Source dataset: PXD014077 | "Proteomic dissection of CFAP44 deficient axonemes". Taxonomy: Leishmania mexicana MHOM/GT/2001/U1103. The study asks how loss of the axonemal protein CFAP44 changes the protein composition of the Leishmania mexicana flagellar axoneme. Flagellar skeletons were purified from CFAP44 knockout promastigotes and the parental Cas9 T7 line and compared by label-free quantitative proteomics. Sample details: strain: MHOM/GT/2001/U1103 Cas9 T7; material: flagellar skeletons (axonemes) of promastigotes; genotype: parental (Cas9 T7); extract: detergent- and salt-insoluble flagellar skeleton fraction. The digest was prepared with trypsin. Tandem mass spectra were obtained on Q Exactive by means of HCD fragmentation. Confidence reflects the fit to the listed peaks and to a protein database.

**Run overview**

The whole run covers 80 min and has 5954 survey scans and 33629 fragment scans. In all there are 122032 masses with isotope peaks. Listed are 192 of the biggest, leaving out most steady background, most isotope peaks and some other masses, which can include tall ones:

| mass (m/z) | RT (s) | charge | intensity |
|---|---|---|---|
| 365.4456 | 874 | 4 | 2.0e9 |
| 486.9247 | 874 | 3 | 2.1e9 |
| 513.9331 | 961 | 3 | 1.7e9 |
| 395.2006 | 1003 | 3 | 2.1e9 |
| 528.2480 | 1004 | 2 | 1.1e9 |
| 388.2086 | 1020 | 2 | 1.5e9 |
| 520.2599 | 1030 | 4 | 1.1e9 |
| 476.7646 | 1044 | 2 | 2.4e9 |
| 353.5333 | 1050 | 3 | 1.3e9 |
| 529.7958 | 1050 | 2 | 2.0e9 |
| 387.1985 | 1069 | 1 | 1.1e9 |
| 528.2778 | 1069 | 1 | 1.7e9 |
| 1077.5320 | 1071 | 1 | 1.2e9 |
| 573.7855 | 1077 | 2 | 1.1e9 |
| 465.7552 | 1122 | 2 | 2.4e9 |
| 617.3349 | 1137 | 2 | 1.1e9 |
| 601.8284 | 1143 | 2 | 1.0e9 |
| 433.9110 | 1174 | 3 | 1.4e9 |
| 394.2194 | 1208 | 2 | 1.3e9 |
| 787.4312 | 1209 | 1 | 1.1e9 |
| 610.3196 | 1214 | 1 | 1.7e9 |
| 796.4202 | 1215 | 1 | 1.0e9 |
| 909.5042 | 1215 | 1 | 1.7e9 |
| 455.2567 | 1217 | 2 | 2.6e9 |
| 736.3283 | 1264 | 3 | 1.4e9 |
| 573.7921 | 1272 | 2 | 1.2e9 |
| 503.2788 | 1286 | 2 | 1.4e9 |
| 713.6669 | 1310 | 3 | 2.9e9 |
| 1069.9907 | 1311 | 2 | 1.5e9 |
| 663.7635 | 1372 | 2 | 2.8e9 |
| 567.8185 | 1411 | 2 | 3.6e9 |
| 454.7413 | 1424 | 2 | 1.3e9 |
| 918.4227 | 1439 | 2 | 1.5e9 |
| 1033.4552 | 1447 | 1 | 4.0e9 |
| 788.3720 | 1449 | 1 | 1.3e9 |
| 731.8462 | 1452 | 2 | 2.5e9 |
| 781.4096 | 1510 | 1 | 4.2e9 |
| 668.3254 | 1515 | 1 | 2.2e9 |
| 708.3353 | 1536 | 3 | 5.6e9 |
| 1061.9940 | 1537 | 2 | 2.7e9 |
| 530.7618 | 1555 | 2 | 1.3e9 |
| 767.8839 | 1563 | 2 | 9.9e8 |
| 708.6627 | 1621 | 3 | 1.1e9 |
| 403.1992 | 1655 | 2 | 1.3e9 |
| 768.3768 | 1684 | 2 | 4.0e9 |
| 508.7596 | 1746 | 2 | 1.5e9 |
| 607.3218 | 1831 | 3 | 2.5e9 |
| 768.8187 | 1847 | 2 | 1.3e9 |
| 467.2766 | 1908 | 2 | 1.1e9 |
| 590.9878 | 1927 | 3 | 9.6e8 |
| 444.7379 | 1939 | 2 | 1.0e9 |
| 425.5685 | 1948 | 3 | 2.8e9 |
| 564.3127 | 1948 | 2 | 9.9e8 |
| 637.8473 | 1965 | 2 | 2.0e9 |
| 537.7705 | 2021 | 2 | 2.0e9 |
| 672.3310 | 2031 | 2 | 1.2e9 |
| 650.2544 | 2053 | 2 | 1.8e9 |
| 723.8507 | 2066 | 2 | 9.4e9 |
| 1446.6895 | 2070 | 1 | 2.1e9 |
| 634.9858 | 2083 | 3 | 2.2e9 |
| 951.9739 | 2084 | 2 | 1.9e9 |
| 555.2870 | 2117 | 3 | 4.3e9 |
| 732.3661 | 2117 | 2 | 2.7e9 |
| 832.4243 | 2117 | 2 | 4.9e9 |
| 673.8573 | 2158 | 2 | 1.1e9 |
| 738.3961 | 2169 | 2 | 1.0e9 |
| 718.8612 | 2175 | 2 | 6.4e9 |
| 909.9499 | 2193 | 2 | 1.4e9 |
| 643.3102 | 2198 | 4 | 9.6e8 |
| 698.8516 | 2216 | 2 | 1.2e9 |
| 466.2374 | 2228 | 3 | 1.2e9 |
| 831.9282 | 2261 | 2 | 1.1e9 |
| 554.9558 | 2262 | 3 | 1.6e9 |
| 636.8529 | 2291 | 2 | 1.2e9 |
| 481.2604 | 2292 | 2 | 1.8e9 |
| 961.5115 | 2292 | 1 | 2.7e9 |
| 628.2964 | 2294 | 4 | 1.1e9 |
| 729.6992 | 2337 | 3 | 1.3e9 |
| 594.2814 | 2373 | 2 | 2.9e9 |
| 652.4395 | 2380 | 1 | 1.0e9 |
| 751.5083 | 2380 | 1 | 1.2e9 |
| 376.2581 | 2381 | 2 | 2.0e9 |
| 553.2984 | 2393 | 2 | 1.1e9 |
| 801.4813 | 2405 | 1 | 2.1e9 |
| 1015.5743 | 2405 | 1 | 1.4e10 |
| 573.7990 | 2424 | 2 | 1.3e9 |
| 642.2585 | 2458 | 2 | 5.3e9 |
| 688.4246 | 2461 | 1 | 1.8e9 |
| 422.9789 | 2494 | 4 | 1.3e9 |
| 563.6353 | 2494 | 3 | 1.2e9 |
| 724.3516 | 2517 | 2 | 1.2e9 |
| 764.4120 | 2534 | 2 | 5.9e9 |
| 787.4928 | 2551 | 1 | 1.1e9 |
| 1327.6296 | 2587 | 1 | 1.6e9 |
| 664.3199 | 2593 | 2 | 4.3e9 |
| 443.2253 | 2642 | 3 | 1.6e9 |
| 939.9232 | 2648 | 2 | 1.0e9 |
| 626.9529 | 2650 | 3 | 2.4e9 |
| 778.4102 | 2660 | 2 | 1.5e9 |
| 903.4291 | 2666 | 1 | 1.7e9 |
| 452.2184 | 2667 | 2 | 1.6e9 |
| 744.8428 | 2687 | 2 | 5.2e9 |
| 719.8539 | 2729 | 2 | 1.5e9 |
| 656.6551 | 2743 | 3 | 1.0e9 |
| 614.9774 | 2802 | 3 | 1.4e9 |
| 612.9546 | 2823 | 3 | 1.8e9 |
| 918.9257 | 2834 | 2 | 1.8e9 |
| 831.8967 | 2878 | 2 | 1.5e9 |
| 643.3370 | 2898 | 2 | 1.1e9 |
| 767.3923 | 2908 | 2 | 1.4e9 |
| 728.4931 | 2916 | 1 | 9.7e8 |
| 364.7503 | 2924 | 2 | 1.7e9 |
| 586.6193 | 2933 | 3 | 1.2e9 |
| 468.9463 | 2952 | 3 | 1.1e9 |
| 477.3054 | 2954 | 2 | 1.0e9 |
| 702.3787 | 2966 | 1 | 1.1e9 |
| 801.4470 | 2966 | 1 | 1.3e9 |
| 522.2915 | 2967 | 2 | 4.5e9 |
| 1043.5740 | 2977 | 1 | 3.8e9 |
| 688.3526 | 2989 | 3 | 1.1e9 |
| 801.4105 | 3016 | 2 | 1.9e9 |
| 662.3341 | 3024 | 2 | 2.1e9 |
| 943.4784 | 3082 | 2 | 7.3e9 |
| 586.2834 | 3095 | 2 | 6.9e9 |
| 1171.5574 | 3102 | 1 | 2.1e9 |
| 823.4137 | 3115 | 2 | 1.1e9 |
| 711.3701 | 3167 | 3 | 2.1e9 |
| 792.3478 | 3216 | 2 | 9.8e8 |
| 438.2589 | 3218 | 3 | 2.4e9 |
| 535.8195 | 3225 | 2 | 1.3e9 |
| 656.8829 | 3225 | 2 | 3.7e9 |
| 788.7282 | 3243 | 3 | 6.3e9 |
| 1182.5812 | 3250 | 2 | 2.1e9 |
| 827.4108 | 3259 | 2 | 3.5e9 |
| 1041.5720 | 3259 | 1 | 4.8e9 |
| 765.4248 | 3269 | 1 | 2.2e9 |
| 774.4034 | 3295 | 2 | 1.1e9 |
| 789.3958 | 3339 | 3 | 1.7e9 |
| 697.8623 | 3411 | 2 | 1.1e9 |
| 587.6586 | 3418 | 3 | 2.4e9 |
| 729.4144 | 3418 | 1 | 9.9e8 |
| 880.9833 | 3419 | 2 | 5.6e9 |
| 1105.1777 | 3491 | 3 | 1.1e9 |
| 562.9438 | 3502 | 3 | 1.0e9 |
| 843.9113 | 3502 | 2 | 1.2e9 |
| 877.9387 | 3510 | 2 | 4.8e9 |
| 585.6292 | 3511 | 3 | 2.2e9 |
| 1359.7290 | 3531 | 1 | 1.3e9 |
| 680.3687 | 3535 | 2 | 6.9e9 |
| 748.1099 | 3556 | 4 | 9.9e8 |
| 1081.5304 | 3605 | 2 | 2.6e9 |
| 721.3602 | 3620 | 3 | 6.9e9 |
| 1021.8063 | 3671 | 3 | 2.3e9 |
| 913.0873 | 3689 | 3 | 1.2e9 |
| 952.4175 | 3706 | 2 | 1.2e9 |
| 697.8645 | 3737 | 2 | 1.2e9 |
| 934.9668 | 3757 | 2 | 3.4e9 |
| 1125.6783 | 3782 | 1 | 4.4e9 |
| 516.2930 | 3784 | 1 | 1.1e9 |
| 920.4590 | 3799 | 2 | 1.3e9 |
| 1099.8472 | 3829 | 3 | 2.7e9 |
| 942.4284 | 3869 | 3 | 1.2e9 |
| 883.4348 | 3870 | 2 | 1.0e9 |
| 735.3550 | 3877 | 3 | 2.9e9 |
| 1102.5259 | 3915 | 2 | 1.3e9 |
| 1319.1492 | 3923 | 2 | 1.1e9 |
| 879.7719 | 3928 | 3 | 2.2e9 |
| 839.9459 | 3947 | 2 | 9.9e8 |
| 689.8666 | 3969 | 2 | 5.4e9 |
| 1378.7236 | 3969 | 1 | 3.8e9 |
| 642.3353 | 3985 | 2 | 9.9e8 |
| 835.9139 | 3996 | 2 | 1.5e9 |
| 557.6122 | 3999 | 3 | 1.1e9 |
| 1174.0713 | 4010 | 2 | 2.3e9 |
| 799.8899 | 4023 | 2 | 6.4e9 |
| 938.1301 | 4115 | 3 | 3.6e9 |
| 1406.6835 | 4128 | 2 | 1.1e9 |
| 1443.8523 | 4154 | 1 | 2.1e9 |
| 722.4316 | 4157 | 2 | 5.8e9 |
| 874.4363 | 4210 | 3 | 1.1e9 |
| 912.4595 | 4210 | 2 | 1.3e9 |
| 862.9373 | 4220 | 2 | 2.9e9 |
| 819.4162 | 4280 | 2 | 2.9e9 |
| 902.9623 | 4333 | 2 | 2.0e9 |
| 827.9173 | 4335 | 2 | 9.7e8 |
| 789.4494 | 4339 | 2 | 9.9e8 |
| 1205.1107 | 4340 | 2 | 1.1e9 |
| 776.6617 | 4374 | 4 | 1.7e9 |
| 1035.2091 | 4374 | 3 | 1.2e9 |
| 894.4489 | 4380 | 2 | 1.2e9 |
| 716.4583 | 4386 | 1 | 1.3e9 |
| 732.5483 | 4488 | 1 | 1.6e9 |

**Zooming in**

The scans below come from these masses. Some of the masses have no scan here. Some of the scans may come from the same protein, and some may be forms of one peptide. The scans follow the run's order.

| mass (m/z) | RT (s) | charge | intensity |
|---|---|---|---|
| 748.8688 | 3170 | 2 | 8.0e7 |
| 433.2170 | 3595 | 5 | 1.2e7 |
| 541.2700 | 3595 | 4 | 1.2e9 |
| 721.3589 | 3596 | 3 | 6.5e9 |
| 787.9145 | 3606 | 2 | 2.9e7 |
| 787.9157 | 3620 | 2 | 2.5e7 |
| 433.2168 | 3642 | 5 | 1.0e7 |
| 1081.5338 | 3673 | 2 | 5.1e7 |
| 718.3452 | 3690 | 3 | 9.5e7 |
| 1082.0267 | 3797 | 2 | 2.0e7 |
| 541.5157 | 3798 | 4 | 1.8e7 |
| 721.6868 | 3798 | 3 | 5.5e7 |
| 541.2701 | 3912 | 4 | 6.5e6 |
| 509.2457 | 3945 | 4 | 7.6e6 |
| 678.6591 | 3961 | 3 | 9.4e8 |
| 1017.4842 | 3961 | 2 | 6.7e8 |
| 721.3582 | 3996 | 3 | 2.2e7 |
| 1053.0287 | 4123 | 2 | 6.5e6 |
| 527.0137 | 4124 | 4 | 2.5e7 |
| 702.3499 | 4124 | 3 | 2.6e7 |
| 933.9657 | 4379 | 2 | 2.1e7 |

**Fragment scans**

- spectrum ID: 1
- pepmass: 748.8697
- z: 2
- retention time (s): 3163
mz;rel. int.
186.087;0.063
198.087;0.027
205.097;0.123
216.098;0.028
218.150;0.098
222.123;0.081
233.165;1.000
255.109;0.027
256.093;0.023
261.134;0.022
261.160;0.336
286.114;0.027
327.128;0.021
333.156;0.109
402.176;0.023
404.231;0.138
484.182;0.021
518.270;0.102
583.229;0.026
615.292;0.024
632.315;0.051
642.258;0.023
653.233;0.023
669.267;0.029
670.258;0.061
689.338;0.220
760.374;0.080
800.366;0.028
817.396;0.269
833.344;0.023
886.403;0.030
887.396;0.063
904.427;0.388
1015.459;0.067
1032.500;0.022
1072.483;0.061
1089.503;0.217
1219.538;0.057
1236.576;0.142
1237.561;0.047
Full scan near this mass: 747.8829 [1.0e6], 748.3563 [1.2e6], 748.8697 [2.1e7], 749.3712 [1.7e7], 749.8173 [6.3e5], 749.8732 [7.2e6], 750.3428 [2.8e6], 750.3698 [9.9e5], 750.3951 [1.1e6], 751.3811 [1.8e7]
Fragment matches: 218.15 [y(2)], 404.23 [y(3)], 518.27 [y(4)], 632.32 [y(5)], 689.34 [y(6)], 760.37 [y(7)], 817.40 [y(8)], 904.43 [y(9)], 1089.50 [y(11)], 1236.58 [y(12)], 261.16 [b(2)], 615.29 [y(5)-17], 800.37 [y(8)-17], 887.40 [y(9)-17], 1015.46 [y(10)-17], 1072.48 [y(11)-17], 1219.54 [y(12)-17], 233.17 [a(2)], 186.09 [int GQ], 198.09 [int QS-18], 205.10 [int FG], 216.10 [int QS], 286.11 [int GNN], 333.16 [int FGQ]
Proposed sequence: FIFGQSGAGNNWAK [very strong]

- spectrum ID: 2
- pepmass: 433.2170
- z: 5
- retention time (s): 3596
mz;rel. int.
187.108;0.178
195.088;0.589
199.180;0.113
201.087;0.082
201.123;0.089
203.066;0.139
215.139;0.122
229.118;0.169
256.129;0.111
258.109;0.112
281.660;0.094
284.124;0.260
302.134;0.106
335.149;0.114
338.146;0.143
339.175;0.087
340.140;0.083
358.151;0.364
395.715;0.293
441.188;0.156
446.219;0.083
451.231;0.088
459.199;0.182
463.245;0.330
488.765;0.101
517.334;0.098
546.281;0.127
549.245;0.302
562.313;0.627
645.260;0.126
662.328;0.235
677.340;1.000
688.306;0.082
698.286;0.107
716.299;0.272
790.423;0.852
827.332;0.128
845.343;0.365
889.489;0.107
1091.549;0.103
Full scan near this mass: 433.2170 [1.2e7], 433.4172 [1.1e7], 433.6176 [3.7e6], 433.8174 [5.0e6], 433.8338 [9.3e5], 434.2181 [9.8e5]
Fragment matches: 463.25 [y(3)], 562.31 [y(4)], 281.66 [y(4)^2+], 677.34 [y(5)], 339.18 [y(5)^2+], 790.42 [y(6)], 395.72 [y(6)^2+], 889.49 [y(7)], 488.77 [y(8)^2+], 1091.55 [y(9)], 546.28 [y(9)^2+], 195.09 [b(2)], 358.15 [b(3)], 459.20 [b(4)], 645.26 [b(6)], 716.30 [b(7)], 845.34 [b(8)], 446.22 [y(3)-17], 340.14 [b(3)-18], 441.19 [b(4)-18], 698.29 [b(7)-18], 827.33 [b(8)-18], 688.31 [a(7)], 187.11 [int SV], 201.09 [int AE], 201.12 [int ID-28], 203.07 [int DS], 229.12 [int ID], 258.11 [int EGA], 284.12 [int DSV-18], 302.13 [int DSV]
Proposed sequence: GHYTEGAELIDSVLDVC[Carbamidomethyl]RK [very strong]

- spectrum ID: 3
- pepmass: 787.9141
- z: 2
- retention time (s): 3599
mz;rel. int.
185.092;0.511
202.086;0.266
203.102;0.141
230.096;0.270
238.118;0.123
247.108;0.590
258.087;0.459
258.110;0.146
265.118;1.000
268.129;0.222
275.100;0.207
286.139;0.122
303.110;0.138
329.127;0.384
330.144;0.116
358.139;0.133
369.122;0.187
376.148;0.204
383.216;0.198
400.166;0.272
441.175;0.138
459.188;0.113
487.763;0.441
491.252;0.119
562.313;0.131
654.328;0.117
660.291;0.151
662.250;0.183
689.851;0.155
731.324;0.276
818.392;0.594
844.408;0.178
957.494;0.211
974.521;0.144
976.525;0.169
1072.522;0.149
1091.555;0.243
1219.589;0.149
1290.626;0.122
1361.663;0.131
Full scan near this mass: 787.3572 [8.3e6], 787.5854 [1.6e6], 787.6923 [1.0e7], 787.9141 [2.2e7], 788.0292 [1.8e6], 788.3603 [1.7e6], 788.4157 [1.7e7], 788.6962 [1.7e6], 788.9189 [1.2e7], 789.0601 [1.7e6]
Compared with scan 2, this peptide measures about 587.23 Da lighter. The peaks in common include scan 2's y(4) and y(9). Moved by the same mass: scan 2's b(8) to 258.11 (b(3) here).
Fragment matches: 562.31 [y(4)], 976.53 [y(8)], 1091.56 [y(9)], 258.11 [b(3)]
Proposed sequence: GAELIDSVLDVC[Carbamidomethyl]RK [moderate]

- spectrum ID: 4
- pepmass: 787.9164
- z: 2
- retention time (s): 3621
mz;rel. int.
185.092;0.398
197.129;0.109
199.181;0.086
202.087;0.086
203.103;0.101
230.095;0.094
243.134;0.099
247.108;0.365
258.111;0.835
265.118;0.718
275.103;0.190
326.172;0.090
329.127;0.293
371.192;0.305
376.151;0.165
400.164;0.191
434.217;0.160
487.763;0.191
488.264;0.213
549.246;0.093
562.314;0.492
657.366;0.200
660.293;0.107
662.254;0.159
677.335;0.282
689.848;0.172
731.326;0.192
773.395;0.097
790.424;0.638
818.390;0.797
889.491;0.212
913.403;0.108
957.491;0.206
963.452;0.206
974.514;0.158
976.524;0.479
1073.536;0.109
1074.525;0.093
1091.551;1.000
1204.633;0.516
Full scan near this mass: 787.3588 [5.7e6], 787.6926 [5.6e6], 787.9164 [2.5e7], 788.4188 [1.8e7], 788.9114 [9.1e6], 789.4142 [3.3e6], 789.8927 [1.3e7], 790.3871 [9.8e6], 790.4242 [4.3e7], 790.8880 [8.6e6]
Relative to scan 2, the neutral mass is about 587.23 Da lighter. The peaks in common include scan 2's y(4), y(5), y(6), y(7) and y(9). Shifted by that mass: that scan's b(8) to 258.11 (b(3) here).
Fragment matches: 562.31 [y(4)], 677.34 [y(5)], 790.42 [y(6)], 889.49 [y(7)], 976.52 [y(8)], 1091.55 [y(9)], 1204.63 [y(10)], 258.11 [b(3)], 371.19 [b(4)], 773.40 [y(6)-17], 1073.54 [y(9)-18], 1074.53 [y(9)-17], 243.13 [int EL]
Proposed sequence: GAELIDSVLDVC[Carbamidomethyl]RK [very strong]

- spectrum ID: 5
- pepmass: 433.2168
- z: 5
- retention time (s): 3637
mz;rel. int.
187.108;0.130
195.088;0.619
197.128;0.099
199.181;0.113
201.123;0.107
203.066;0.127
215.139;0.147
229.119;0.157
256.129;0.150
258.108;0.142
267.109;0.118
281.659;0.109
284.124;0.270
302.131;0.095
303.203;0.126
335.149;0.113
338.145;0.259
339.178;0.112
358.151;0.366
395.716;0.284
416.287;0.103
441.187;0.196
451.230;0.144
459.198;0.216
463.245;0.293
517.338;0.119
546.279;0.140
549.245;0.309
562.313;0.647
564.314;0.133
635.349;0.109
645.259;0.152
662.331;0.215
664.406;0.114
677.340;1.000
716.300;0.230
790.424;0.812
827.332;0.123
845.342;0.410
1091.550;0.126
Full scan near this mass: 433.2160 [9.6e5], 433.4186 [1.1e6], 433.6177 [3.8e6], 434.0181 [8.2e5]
Same precursor as scan 2. The peaks in common include scan 2's y(3), y(4), y(4)^2+, y(5), y(6), y(6)^2+, y(9) and y(9)^2+.
Fragment matches: 463.25 [y(3)], 562.31 [y(4)], 281.66 [y(4)^2+], 677.34 [y(5)], 790.42 [y(6)], 395.72 [y(6)^2+], 1091.55 [y(9)], 546.28 [y(9)^2+], 195.09 [b(2)], 358.15 [b(3)], 459.20 [b(4)], 645.26 [b(6)], 716.30 [b(7)], 845.34 [b(8)], 441.19 [b(4)-18], 827.33 [b(8)-18], 187.11 [int SV], 201.12 [int ID-28], 203.07 [int DS], 229.12 [int ID], 258.11 [int EGA]
Proposed sequence: GHYTEGAELIDSVLDVC[Carbamidomethyl]RK [very strong]

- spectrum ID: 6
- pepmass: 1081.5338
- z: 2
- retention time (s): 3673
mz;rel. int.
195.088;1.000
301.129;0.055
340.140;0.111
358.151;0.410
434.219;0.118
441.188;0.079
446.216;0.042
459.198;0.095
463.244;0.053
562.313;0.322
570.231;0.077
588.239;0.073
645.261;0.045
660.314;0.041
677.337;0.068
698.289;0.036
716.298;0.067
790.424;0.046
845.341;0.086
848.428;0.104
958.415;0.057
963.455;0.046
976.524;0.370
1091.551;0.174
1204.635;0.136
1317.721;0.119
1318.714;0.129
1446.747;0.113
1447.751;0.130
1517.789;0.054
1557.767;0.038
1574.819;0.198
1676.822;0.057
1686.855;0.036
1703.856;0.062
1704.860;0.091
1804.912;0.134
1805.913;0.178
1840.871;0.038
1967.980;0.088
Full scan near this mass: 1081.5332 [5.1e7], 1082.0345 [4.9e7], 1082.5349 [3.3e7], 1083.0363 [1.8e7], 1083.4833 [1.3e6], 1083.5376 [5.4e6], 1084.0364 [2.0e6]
Same neutral mass as scan 2, in a different charge state. The peaks in common include that scan's b(6), b(7), b(8), y(3), y(4), y(5), y(6) and y(9).
Fragment matches: 463.24 [y(3)], 562.31 [y(4)], 677.34 [y(5)], 790.42 [y(6)], 976.52 [y(8)], 1091.55 [y(9)], 1204.64 [y(10)], 1317.72 [y(11)], 1446.75 [y(12)], 1517.79 [y(13)], 1574.82 [y(14)], 1703.86 [y(15)], 1804.91 [y(16)], 1967.98 [y(17)], 195.09 [b(2)], 358.15 [b(3)], 459.20 [b(4)], 588.24 [b(5)], 645.26 [b(6)], 716.30 [b(7)], 845.34 [b(8)], 446.22 [y(3)-17], 660.31 [y(5)-17], 340.14 [b(3)-18], 441.19 [b(4)-18], 570.23 [b(5)-18], 698.29 [b(7)-18], 301.13 [int HY], 1318.71 [y(11) isotope], 1447.75 [y(12) isotope], 1704.86 [y(15) isotope], 1805.91 [y(16) isotope]
Proposed sequence: GHYTEGAELIDSVLDVC[Carbamidomethyl]RK [very strong]

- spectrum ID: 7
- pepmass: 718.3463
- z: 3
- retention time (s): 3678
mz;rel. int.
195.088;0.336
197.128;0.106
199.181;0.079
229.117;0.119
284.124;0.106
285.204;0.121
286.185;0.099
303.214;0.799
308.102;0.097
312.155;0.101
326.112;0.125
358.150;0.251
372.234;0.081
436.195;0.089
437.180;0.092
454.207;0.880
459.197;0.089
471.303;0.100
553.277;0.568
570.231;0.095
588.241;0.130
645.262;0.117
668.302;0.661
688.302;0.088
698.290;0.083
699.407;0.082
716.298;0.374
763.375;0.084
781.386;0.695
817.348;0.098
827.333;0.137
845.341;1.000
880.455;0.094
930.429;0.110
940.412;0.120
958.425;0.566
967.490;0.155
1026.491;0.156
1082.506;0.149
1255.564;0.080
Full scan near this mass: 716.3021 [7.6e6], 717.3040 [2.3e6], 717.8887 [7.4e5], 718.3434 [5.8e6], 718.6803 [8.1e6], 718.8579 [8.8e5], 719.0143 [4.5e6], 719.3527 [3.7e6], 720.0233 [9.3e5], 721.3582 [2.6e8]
Relative to scan 5, this peptide measures about 9.03 Da lighter. Shared peaks include scan 5's b(2), b(3), b(4), b(6), b(7) and b(8). Shifted by that mass: scan 5's y(3) to 454.21, y(4) to 553.28, y(5) to 668.30, y(6) to 781.39, y(9) to 1082.51.
Fragment matches: 303.21 [y(2)], 454.21 [y(3)], 553.28 [y(4)], 668.30 [y(5)], 781.39 [y(6)], 880.46 [y(7)], 967.49 [y(8)], 1082.51 [y(9)], 195.09 [b(2)], 358.15 [b(3)], 459.20 [b(4)], 588.24 [b(5)], 645.26 [b(6)], 716.30 [b(7)], 845.34 [b(8)], 958.43 [b(9)], 285.20 [y(2)-18], 286.19 [y(2)-17], 436.20 [y(3)-18], 437.18 [y(3)-17], 763.38 [y(6)-18], 570.23 [b(5)-18], 698.29 [b(7)-18], 827.33 [b(8)-18], 940.41 [b(9)-18], 1255.56 [b(12)-18], 688.30 [a(7)], 817.35 [a(8)], 930.43 [a(9)], 229.12 [int ID], 308.10 [int C[Trioxidation]R]
Proposed sequence: GHYTEGAELIDSVLDVC[Trioxidation]RK [strong]

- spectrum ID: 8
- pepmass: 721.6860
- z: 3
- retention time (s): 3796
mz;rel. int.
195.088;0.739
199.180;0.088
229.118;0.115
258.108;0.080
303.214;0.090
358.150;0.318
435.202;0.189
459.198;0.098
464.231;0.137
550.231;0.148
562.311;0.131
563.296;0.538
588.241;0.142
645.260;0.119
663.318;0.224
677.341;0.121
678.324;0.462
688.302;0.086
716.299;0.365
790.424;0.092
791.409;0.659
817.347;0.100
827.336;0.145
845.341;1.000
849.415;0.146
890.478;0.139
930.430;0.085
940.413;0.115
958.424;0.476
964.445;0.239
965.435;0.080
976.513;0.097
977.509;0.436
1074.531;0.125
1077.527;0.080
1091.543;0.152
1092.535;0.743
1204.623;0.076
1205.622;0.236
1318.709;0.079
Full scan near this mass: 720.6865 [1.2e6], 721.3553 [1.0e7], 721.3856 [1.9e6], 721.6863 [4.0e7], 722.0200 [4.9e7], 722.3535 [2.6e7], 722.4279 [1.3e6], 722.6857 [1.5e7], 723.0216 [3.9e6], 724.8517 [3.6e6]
Compared with scan 6, this peptide measures about 0.98 Da heavier. The peaks in common include scan 6's b(2), b(3), b(4), b(5), b(6), b(7) and b(8). Shifted by that mass: that scan's y(3) to 464.23, y(4) to 563.30, y(5) to 678.32, y(6) to 791.41, y(8) to 977.51.
Fragment matches: 464.23 [y(3)], 563.30 [y(4)], 678.32 [y(5)], 791.41 [y(6)], 890.48 [y(7)], 977.51 [y(8)], 1092.54 [y(9)], 1205.62 [y(10)], 1318.71 [y(11)], 195.09 [b(2)], 358.15 [b(3)], 459.20 [b(4)], 588.24 [b(5)], 645.26 [b(6)], 716.30 [b(7)], 845.34 [b(8)], 958.42 [b(9)], 930.43 [b(17)^2+], 1074.53 [y(9)-18], 827.34 [b(8)-18], 940.41 [b(9)-18], 688.30 [a(7)], 817.35 [a(8)], 229.12 [int ID], 258.11 [int EGA]
Proposed sequence: GHYTEGAELIDSVLDVC[Carbamidomethyl]R[Deamidated]K [strong]

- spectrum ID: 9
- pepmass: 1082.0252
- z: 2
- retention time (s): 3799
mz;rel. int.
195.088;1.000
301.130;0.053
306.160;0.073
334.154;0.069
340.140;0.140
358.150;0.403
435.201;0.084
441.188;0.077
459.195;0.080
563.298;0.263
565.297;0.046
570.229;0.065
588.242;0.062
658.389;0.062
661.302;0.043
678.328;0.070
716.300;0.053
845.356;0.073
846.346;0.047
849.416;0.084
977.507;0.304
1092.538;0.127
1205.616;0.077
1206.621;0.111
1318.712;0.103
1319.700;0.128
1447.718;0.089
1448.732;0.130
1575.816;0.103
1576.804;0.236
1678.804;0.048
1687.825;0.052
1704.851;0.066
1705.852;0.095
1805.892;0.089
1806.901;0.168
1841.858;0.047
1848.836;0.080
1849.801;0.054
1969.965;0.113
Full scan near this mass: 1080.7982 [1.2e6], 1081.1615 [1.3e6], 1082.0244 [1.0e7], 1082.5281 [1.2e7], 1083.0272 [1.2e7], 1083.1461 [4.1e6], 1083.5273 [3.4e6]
Same neutral mass as scan 8, at another charge and at about the same time. The peaks in common include that scan's b(7), b(8), y(4), y(5), y(8), y(9), y(10) and y(11).
Fragment matches: 563.30 [y(4)], 678.33 [y(5)], 977.51 [y(8)], 1092.54 [y(9)], 1205.62 [y(10)], 1318.71 [y(11)], 1575.82 [y(14)], 1704.85 [y(15)], 1805.89 [y(16)], 195.09 [b(2)], 358.15 [b(3)], 459.20 [b(4)], 588.24 [b(5)], 716.30 [b(7)], 845.36 [b(8)], 661.30 [y(5)-17], 1687.83 [y(15)-17], 340.14 [b(3)-18], 441.19 [b(4)-18], 570.23 [b(5)-18], 1841.86 [b(17)-18], 301.13 [int HY], 1206.62 [y(10) isotope], 1705.85 [y(15) isotope], 1806.90 [y(16) isotope]
Proposed sequence: GHYTEGAELIDSVLDVC[Carbamidomethyl]R[Deamidated]K [weak]

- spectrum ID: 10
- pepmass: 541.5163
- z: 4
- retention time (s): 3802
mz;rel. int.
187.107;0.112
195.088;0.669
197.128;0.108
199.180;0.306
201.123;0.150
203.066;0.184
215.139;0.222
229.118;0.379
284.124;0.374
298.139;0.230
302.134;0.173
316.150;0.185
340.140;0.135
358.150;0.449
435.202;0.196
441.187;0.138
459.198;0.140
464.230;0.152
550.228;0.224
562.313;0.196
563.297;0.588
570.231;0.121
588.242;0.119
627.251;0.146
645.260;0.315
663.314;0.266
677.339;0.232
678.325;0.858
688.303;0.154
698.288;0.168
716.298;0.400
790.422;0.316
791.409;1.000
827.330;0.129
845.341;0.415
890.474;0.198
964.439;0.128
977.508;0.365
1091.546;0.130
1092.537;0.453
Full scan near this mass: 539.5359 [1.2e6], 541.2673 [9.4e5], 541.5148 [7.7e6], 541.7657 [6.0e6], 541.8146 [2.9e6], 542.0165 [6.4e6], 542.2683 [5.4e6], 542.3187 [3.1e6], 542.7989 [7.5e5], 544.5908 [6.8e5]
The same neutral mass as scan 8, in a different charge state and at about the same time. The peaks in common include that scan's b(8), y(3), y(4), y(5), y(6), y(7), y(8) and y(9).
Fragment matches: 464.23 [y(3)], 563.30 [y(4)], 678.33 [y(5)], 791.41 [y(6)], 890.47 [y(7)], 977.51 [y(8)], 1092.54 [y(9)], 195.09 [b(2)], 358.15 [b(3)], 459.20 [b(4)], 588.24 [b(5)], 645.26 [b(6)], 716.30 [b(7)], 845.34 [b(8)], 340.14 [b(3)-18], 441.19 [b(4)-18], 570.23 [b(5)-18], 627.25 [b(6)-18], 698.29 [b(7)-18], 827.33 [b(8)-18], 688.30 [a(7)], 187.11 [int SV], 201.12 [int ID-28], 203.07 [int DS], 229.12 [int ID], 284.12 [int DSV-18], 298.14 [int IDS-18], 302.13 [int DSV], 316.15 [int IDS]
Proposed sequence: GHYTEGAELIDSVLDVC[Carbamidomethyl]R[Deamidated]K [strong]

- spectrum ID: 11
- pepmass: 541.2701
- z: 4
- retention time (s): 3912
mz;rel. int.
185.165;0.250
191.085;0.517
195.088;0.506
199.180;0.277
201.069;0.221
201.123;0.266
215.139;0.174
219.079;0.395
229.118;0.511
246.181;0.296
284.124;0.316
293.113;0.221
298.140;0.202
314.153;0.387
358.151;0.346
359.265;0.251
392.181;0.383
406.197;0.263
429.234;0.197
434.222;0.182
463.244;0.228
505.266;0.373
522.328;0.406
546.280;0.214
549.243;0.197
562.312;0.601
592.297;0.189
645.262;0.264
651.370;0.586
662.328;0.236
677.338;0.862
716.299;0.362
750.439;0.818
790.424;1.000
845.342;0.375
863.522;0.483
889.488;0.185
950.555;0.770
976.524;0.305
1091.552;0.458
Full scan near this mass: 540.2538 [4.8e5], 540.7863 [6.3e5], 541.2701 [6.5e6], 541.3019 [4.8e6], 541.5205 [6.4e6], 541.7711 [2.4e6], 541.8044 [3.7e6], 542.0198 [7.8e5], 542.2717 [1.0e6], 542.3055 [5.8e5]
The same neutral mass as scan 6, in a different charge state, but 4 min later. Shared peaks include scan 6's b(7), b(8), y(3), y(4), y(5), y(6), y(8) and y(9).
Fragment matches: 463.24 [y(3)], 562.31 [y(4)], 677.34 [y(5)], 790.42 [y(6)], 889.49 [y(7)], 976.52 [y(8)], 1091.55 [y(9)], 546.28 [y(9)^2+], 195.09 [b(2)], 358.15 [b(3)], 645.26 [b(6)], 716.30 [b(7)], 845.34 [b(8)], 429.23 [int LIDS]
Proposed sequence: GHYTEGAELIDSVLDVC[Carbamidomethyl]RK [very strong]

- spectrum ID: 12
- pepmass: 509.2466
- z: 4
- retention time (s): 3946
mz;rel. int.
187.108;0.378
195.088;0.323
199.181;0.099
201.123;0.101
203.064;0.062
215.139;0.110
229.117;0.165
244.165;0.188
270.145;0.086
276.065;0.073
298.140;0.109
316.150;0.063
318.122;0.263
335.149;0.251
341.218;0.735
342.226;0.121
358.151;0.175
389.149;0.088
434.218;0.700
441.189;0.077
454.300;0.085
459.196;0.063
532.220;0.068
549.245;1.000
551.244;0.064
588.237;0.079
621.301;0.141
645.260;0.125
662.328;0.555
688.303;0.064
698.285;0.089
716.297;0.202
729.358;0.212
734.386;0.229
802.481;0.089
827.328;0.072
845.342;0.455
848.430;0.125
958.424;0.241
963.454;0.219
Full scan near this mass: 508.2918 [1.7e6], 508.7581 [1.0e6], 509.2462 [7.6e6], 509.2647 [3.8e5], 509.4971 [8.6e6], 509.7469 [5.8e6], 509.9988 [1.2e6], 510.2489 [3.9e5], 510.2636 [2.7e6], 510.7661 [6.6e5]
Compared with scan 5, the neutral mass is about 128.09 Da lighter. The peaks in common include scan 5's b(2), b(3), b(4), b(6), b(7) and b(8). Moved by the same mass: scan 5's y(3) to 335.15 (y(2) here), y(4) to 434.22 (y(3) here), y(5) to 549.25 (y(4) here), y(6) to 662.33 (y(5) here), y(9) to 963.45 (y(8) here).
Fragment matches: 335.15 [y(2)], 434.22 [y(3)], 549.25 [y(4)], 662.33 [y(5)], 848.43 [y(7)], 963.45 [y(8)], 195.09 [b(2)], 358.15 [b(3)], 459.20 [b(4)], 588.24 [b(5)], 645.26 [b(6)], 716.30 [b(7)], 845.34 [b(8)], 958.42 [b(9)], 318.12 [y(2)-17], 532.22 [y(4)-17], 441.19 [b(4)-18], 698.29 [b(7)-18], 827.33 [b(8)-18], 688.30 [a(7)], 187.11 [int SV], 201.12 [int ID-28], 203.06 [int DS], 229.12 [int ID], 298.14 [int IDS-18], 316.15 [int IDS]
Proposed sequence: GHYTEGAELIDSVLDVC[Carbamidomethyl]R [very strong]

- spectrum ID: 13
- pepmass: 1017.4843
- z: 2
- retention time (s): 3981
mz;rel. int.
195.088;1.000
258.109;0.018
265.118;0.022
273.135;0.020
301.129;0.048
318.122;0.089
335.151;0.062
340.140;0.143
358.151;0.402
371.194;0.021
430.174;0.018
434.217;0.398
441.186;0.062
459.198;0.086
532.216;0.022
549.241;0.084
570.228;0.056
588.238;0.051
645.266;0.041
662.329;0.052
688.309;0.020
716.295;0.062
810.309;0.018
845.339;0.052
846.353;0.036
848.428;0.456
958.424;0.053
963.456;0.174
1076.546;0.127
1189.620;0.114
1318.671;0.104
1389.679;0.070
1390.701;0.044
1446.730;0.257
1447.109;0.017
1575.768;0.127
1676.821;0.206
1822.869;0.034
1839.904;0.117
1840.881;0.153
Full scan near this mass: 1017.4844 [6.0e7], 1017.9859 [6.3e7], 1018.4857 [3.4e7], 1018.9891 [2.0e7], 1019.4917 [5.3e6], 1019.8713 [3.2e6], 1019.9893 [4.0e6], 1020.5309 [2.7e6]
Same neutral mass as scan 12, in a different charge state. The peaks in common include that scan's b(8), b(9), y(2), y(3), y(4), y(5), y(7) and y(8).
Fragment matches: 335.15 [y(2)], 434.22 [y(3)], 549.24 [y(4)], 662.33 [y(5)], 848.43 [y(7)], 963.46 [y(8)], 1076.55 [y(9)], 1189.62 [y(10)], 1318.67 [y(11)], 1389.68 [y(12)], 1446.73 [y(13)], 1575.77 [y(14)], 1676.82 [y(15)], 1839.90 [y(16)], 195.09 [b(2)], 358.15 [b(3)], 459.20 [b(4)], 588.24 [b(5)], 645.27 [b(6)], 716.30 [b(7)], 845.34 [b(8)], 958.42 [b(9)], 318.12 [y(2)-17], 532.22 [y(4)-17], 1822.87 [y(16)-17], 340.14 [b(3)-18], 441.19 [b(4)-18], 570.23 [b(5)-18], 688.31 [a(7)], 258.11 [int EGA], 265.12 [int YT], 273.14 [int HY-28], 301.13 [int HY], 371.19 [int GAEL]
Proposed sequence: GHYTEGAELIDSVLDVC[Carbamidomethyl]R [very strong]

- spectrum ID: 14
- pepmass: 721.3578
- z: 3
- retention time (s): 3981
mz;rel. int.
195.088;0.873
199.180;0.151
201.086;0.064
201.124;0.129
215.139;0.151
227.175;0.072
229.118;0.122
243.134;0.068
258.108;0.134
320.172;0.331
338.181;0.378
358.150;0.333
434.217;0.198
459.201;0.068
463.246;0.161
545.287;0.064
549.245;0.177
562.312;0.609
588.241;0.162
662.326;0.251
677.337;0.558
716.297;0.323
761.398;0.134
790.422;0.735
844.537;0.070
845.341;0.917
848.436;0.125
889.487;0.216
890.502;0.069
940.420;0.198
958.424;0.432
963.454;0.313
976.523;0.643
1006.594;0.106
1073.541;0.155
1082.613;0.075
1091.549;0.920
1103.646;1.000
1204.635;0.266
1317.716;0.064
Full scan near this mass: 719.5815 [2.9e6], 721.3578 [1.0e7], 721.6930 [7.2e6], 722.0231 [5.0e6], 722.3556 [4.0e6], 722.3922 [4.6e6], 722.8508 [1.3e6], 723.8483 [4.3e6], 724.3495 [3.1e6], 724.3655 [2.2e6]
Same neutral mass as scan 11, in a different charge state. Shared peaks include scan 11's b(8), y(3), y(4), y(5), y(6), y(7), y(8) and y(9).
Fragment matches: 463.25 [y(3)], 562.31 [y(4)], 677.34 [y(5)], 790.42 [y(6)], 889.49 [y(7)], 976.52 [y(8)], 1091.55 [y(9)], 1204.64 [y(10)], 1317.72 [y(11)], 195.09 [b(2)], 358.15 [b(3)], 459.20 [b(4)], 588.24 [b(5)], 716.30 [b(7)], 845.34 [b(8)], 958.42 [b(9)], 545.29 [y(4)-17], 1073.54 [y(9)-18], 940.42 [b(9)-18], 199.18 [int LI-28], 201.09 [int AE], 201.12 [int ID-28], 215.14 [int EL-28], 227.18 [int LI], 229.12 [int ID], 243.13 [int EL], 258.11 [int EGA]
Proposed sequence: GHYTEGAELIDSVLDVC[Carbamidomethyl]RK [very strong]

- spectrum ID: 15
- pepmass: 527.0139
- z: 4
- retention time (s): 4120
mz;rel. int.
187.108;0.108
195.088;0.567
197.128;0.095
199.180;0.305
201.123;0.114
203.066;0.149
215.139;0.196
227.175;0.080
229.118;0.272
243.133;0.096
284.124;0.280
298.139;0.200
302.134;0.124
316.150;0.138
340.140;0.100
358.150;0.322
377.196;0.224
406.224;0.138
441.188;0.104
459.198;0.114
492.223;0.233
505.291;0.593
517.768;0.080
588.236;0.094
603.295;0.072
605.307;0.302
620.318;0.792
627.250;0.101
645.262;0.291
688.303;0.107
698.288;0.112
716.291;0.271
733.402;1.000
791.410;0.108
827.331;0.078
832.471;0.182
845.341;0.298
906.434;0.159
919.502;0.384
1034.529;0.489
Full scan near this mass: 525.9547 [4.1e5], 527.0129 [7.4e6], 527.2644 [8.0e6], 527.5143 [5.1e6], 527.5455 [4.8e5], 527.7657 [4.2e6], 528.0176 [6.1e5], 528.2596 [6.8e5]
Relative to scan 5, this peptide measures about 57.02 Da lighter. Shared peaks include that scan's b(2), b(3), b(4), b(6) and b(8). Shifted by that mass: that scan's y(3) to 406.22, y(4) to 505.29, y(5) to 620.32, y(6) to 733.40, y(9) to 1034.53.
Fragment matches: 406.22 [y(3)], 505.29 [y(4)], 620.32 [y(5)], 733.40 [y(6)], 832.47 [y(7)], 919.50 [y(8)], 1034.53 [y(9)], 517.77 [y(9)^2+], 195.09 [b(2)], 358.15 [b(3)], 459.20 [b(4)], 588.24 [b(5)], 645.26 [b(6)], 845.34 [b(8)], 603.30 [y(5)-17], 340.14 [b(3)-18], 441.19 [b(4)-18], 627.25 [b(6)-18], 698.29 [b(7)-18], 827.33 [b(8)-18], 187.11 [int SV], 199.18 [int LI-28], 201.12 [int ID-28], 203.07 [int DS], 215.14 [int EL-28], 227.18 [int LI], 229.12 [int ID], 243.13 [int EL], 284.12 [int DSV-18], 298.14 [int IDS-18], 302.13 [int DSV], 316.15 [int IDS]
Proposed sequence: GHYTEGAELIDSVLDVCRK [very strong]

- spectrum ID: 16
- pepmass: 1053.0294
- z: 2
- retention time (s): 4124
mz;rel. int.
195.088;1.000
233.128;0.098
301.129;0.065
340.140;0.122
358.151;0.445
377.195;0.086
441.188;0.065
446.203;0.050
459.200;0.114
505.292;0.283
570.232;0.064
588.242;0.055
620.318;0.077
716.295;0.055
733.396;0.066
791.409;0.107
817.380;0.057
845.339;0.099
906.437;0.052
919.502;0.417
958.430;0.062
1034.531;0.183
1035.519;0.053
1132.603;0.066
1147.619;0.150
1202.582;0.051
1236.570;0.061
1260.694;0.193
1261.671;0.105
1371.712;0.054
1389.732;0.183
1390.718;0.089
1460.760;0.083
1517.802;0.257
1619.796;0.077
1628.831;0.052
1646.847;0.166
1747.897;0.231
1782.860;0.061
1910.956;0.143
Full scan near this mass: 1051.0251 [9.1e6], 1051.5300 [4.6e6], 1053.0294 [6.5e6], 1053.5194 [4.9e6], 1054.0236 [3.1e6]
The same neutral mass as scan 15, at another charge and at about the same time. Recurring here: that scan's b(4), b(5), b(8), y(4), y(5), y(6), y(8) and y(9).
Fragment matches: 505.29 [y(4)], 620.32 [y(5)], 733.40 [y(6)], 919.50 [y(8)], 1034.53 [y(9)], 1147.62 [y(10)], 1260.69 [y(11)], 1389.73 [y(12)], 1460.76 [y(13)], 1517.80 [y(14)], 1646.85 [y(15)], 1747.90 [y(16)], 1910.96 [y(17)], 195.09 [b(2)], 358.15 [b(3)], 459.20 [b(4)], 588.24 [b(5)], 716.30 [b(7)], 845.34 [b(8)], 958.43 [b(9)], 1371.71 [y(12)-18], 1628.83 [y(15)-18], 340.14 [b(3)-18], 441.19 [b(4)-18], 570.23 [b(5)-18], 301.13 [int HY]
Proposed sequence: GHYTEGAELIDSVLDVCRK [strong]

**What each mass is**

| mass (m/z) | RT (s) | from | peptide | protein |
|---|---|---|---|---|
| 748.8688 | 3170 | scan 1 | FIFGQSGAGNNWAK | Tubulin beta chain (E9B3R4) |
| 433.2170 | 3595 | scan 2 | GHYTEGAELIDSVLDVC[Carbamidomethyl]RK | Tubulin beta chain (E9B3R4) |
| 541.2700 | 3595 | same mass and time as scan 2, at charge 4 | GHYTEGAELIDSVLDVC[Carbamidomethyl]RK | Tubulin beta chain (E9B3R4) |
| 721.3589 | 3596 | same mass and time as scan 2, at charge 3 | GHYTEGAELIDSVLDVC[Carbamidomethyl]RK | Tubulin beta chain (E9B3R4) |
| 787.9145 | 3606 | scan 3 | GAELIDSVLDVC[Carbamidomethyl]RK (uncertain) | Tubulin beta chain (E9B3R4), if the peptide is right |
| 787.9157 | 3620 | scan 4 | GAELIDSVLDVC[Carbamidomethyl]RK | Tubulin beta chain (E9B3R4) |
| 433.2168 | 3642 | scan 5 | GHYTEGAELIDSVLDVC[Carbamidomethyl]RK | Tubulin beta chain (E9B3R4) |
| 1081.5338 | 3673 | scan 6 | GHYTEGAELIDSVLDVC[Carbamidomethyl]RK | Tubulin beta chain (E9B3R4) |
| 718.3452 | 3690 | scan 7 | GHYTEGAELIDSVLDVC[Trioxidation]RK | Tubulin beta chain (E9B3R4) |
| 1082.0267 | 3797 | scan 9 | GHYTEGAELIDSVLDVC[Carbamidomethyl]R[Deamidated]K (uncertain) | Tubulin beta chain (E9B3R4), if the peptide is right |
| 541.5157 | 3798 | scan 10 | GHYTEGAELIDSVLDVC[Carbamidomethyl]R[Deamidated]K | Tubulin beta chain (E9B3R4) |
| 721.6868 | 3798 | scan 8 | GHYTEGAELIDSVLDVC[Carbamidomethyl]R[Deamidated]K | Tubulin beta chain (E9B3R4) |
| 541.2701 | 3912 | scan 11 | GHYTEGAELIDSVLDVC[Carbamidomethyl]RK | Tubulin beta chain (E9B3R4) |
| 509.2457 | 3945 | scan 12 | GHYTEGAELIDSVLDVC[Carbamidomethyl]R | Tubulin beta chain (E9B3R4) |
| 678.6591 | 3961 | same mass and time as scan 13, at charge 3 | GHYTEGAELIDSVLDVC[Carbamidomethyl]R | Tubulin beta chain (E9B3R4) |
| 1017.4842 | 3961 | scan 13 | GHYTEGAELIDSVLDVC[Carbamidomethyl]R | Tubulin beta chain (E9B3R4) |
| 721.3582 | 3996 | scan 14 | GHYTEGAELIDSVLDVC[Carbamidomethyl]RK | Tubulin beta chain (E9B3R4) |
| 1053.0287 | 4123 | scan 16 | GHYTEGAELIDSVLDVCRK | Tubulin beta chain (E9B3R4) |
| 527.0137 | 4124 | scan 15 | GHYTEGAELIDSVLDVCRK | Tubulin beta chain (E9B3R4) |
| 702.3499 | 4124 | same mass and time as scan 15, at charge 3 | GHYTEGAELIDSVLDVCRK | Tubulin beta chain (E9B3R4) |
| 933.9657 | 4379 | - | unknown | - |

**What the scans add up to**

- Scans 1, 2, 4, 5, 6, 7, 8, 10, 11, 12, 13, 14, 15 and 16: 4 peptides of Tubulin beta chain (LMXM_32_0794, E9B3R4). These scans cover residues 140-172 of its 493 residues. Scans 3 and 9 may belong here too.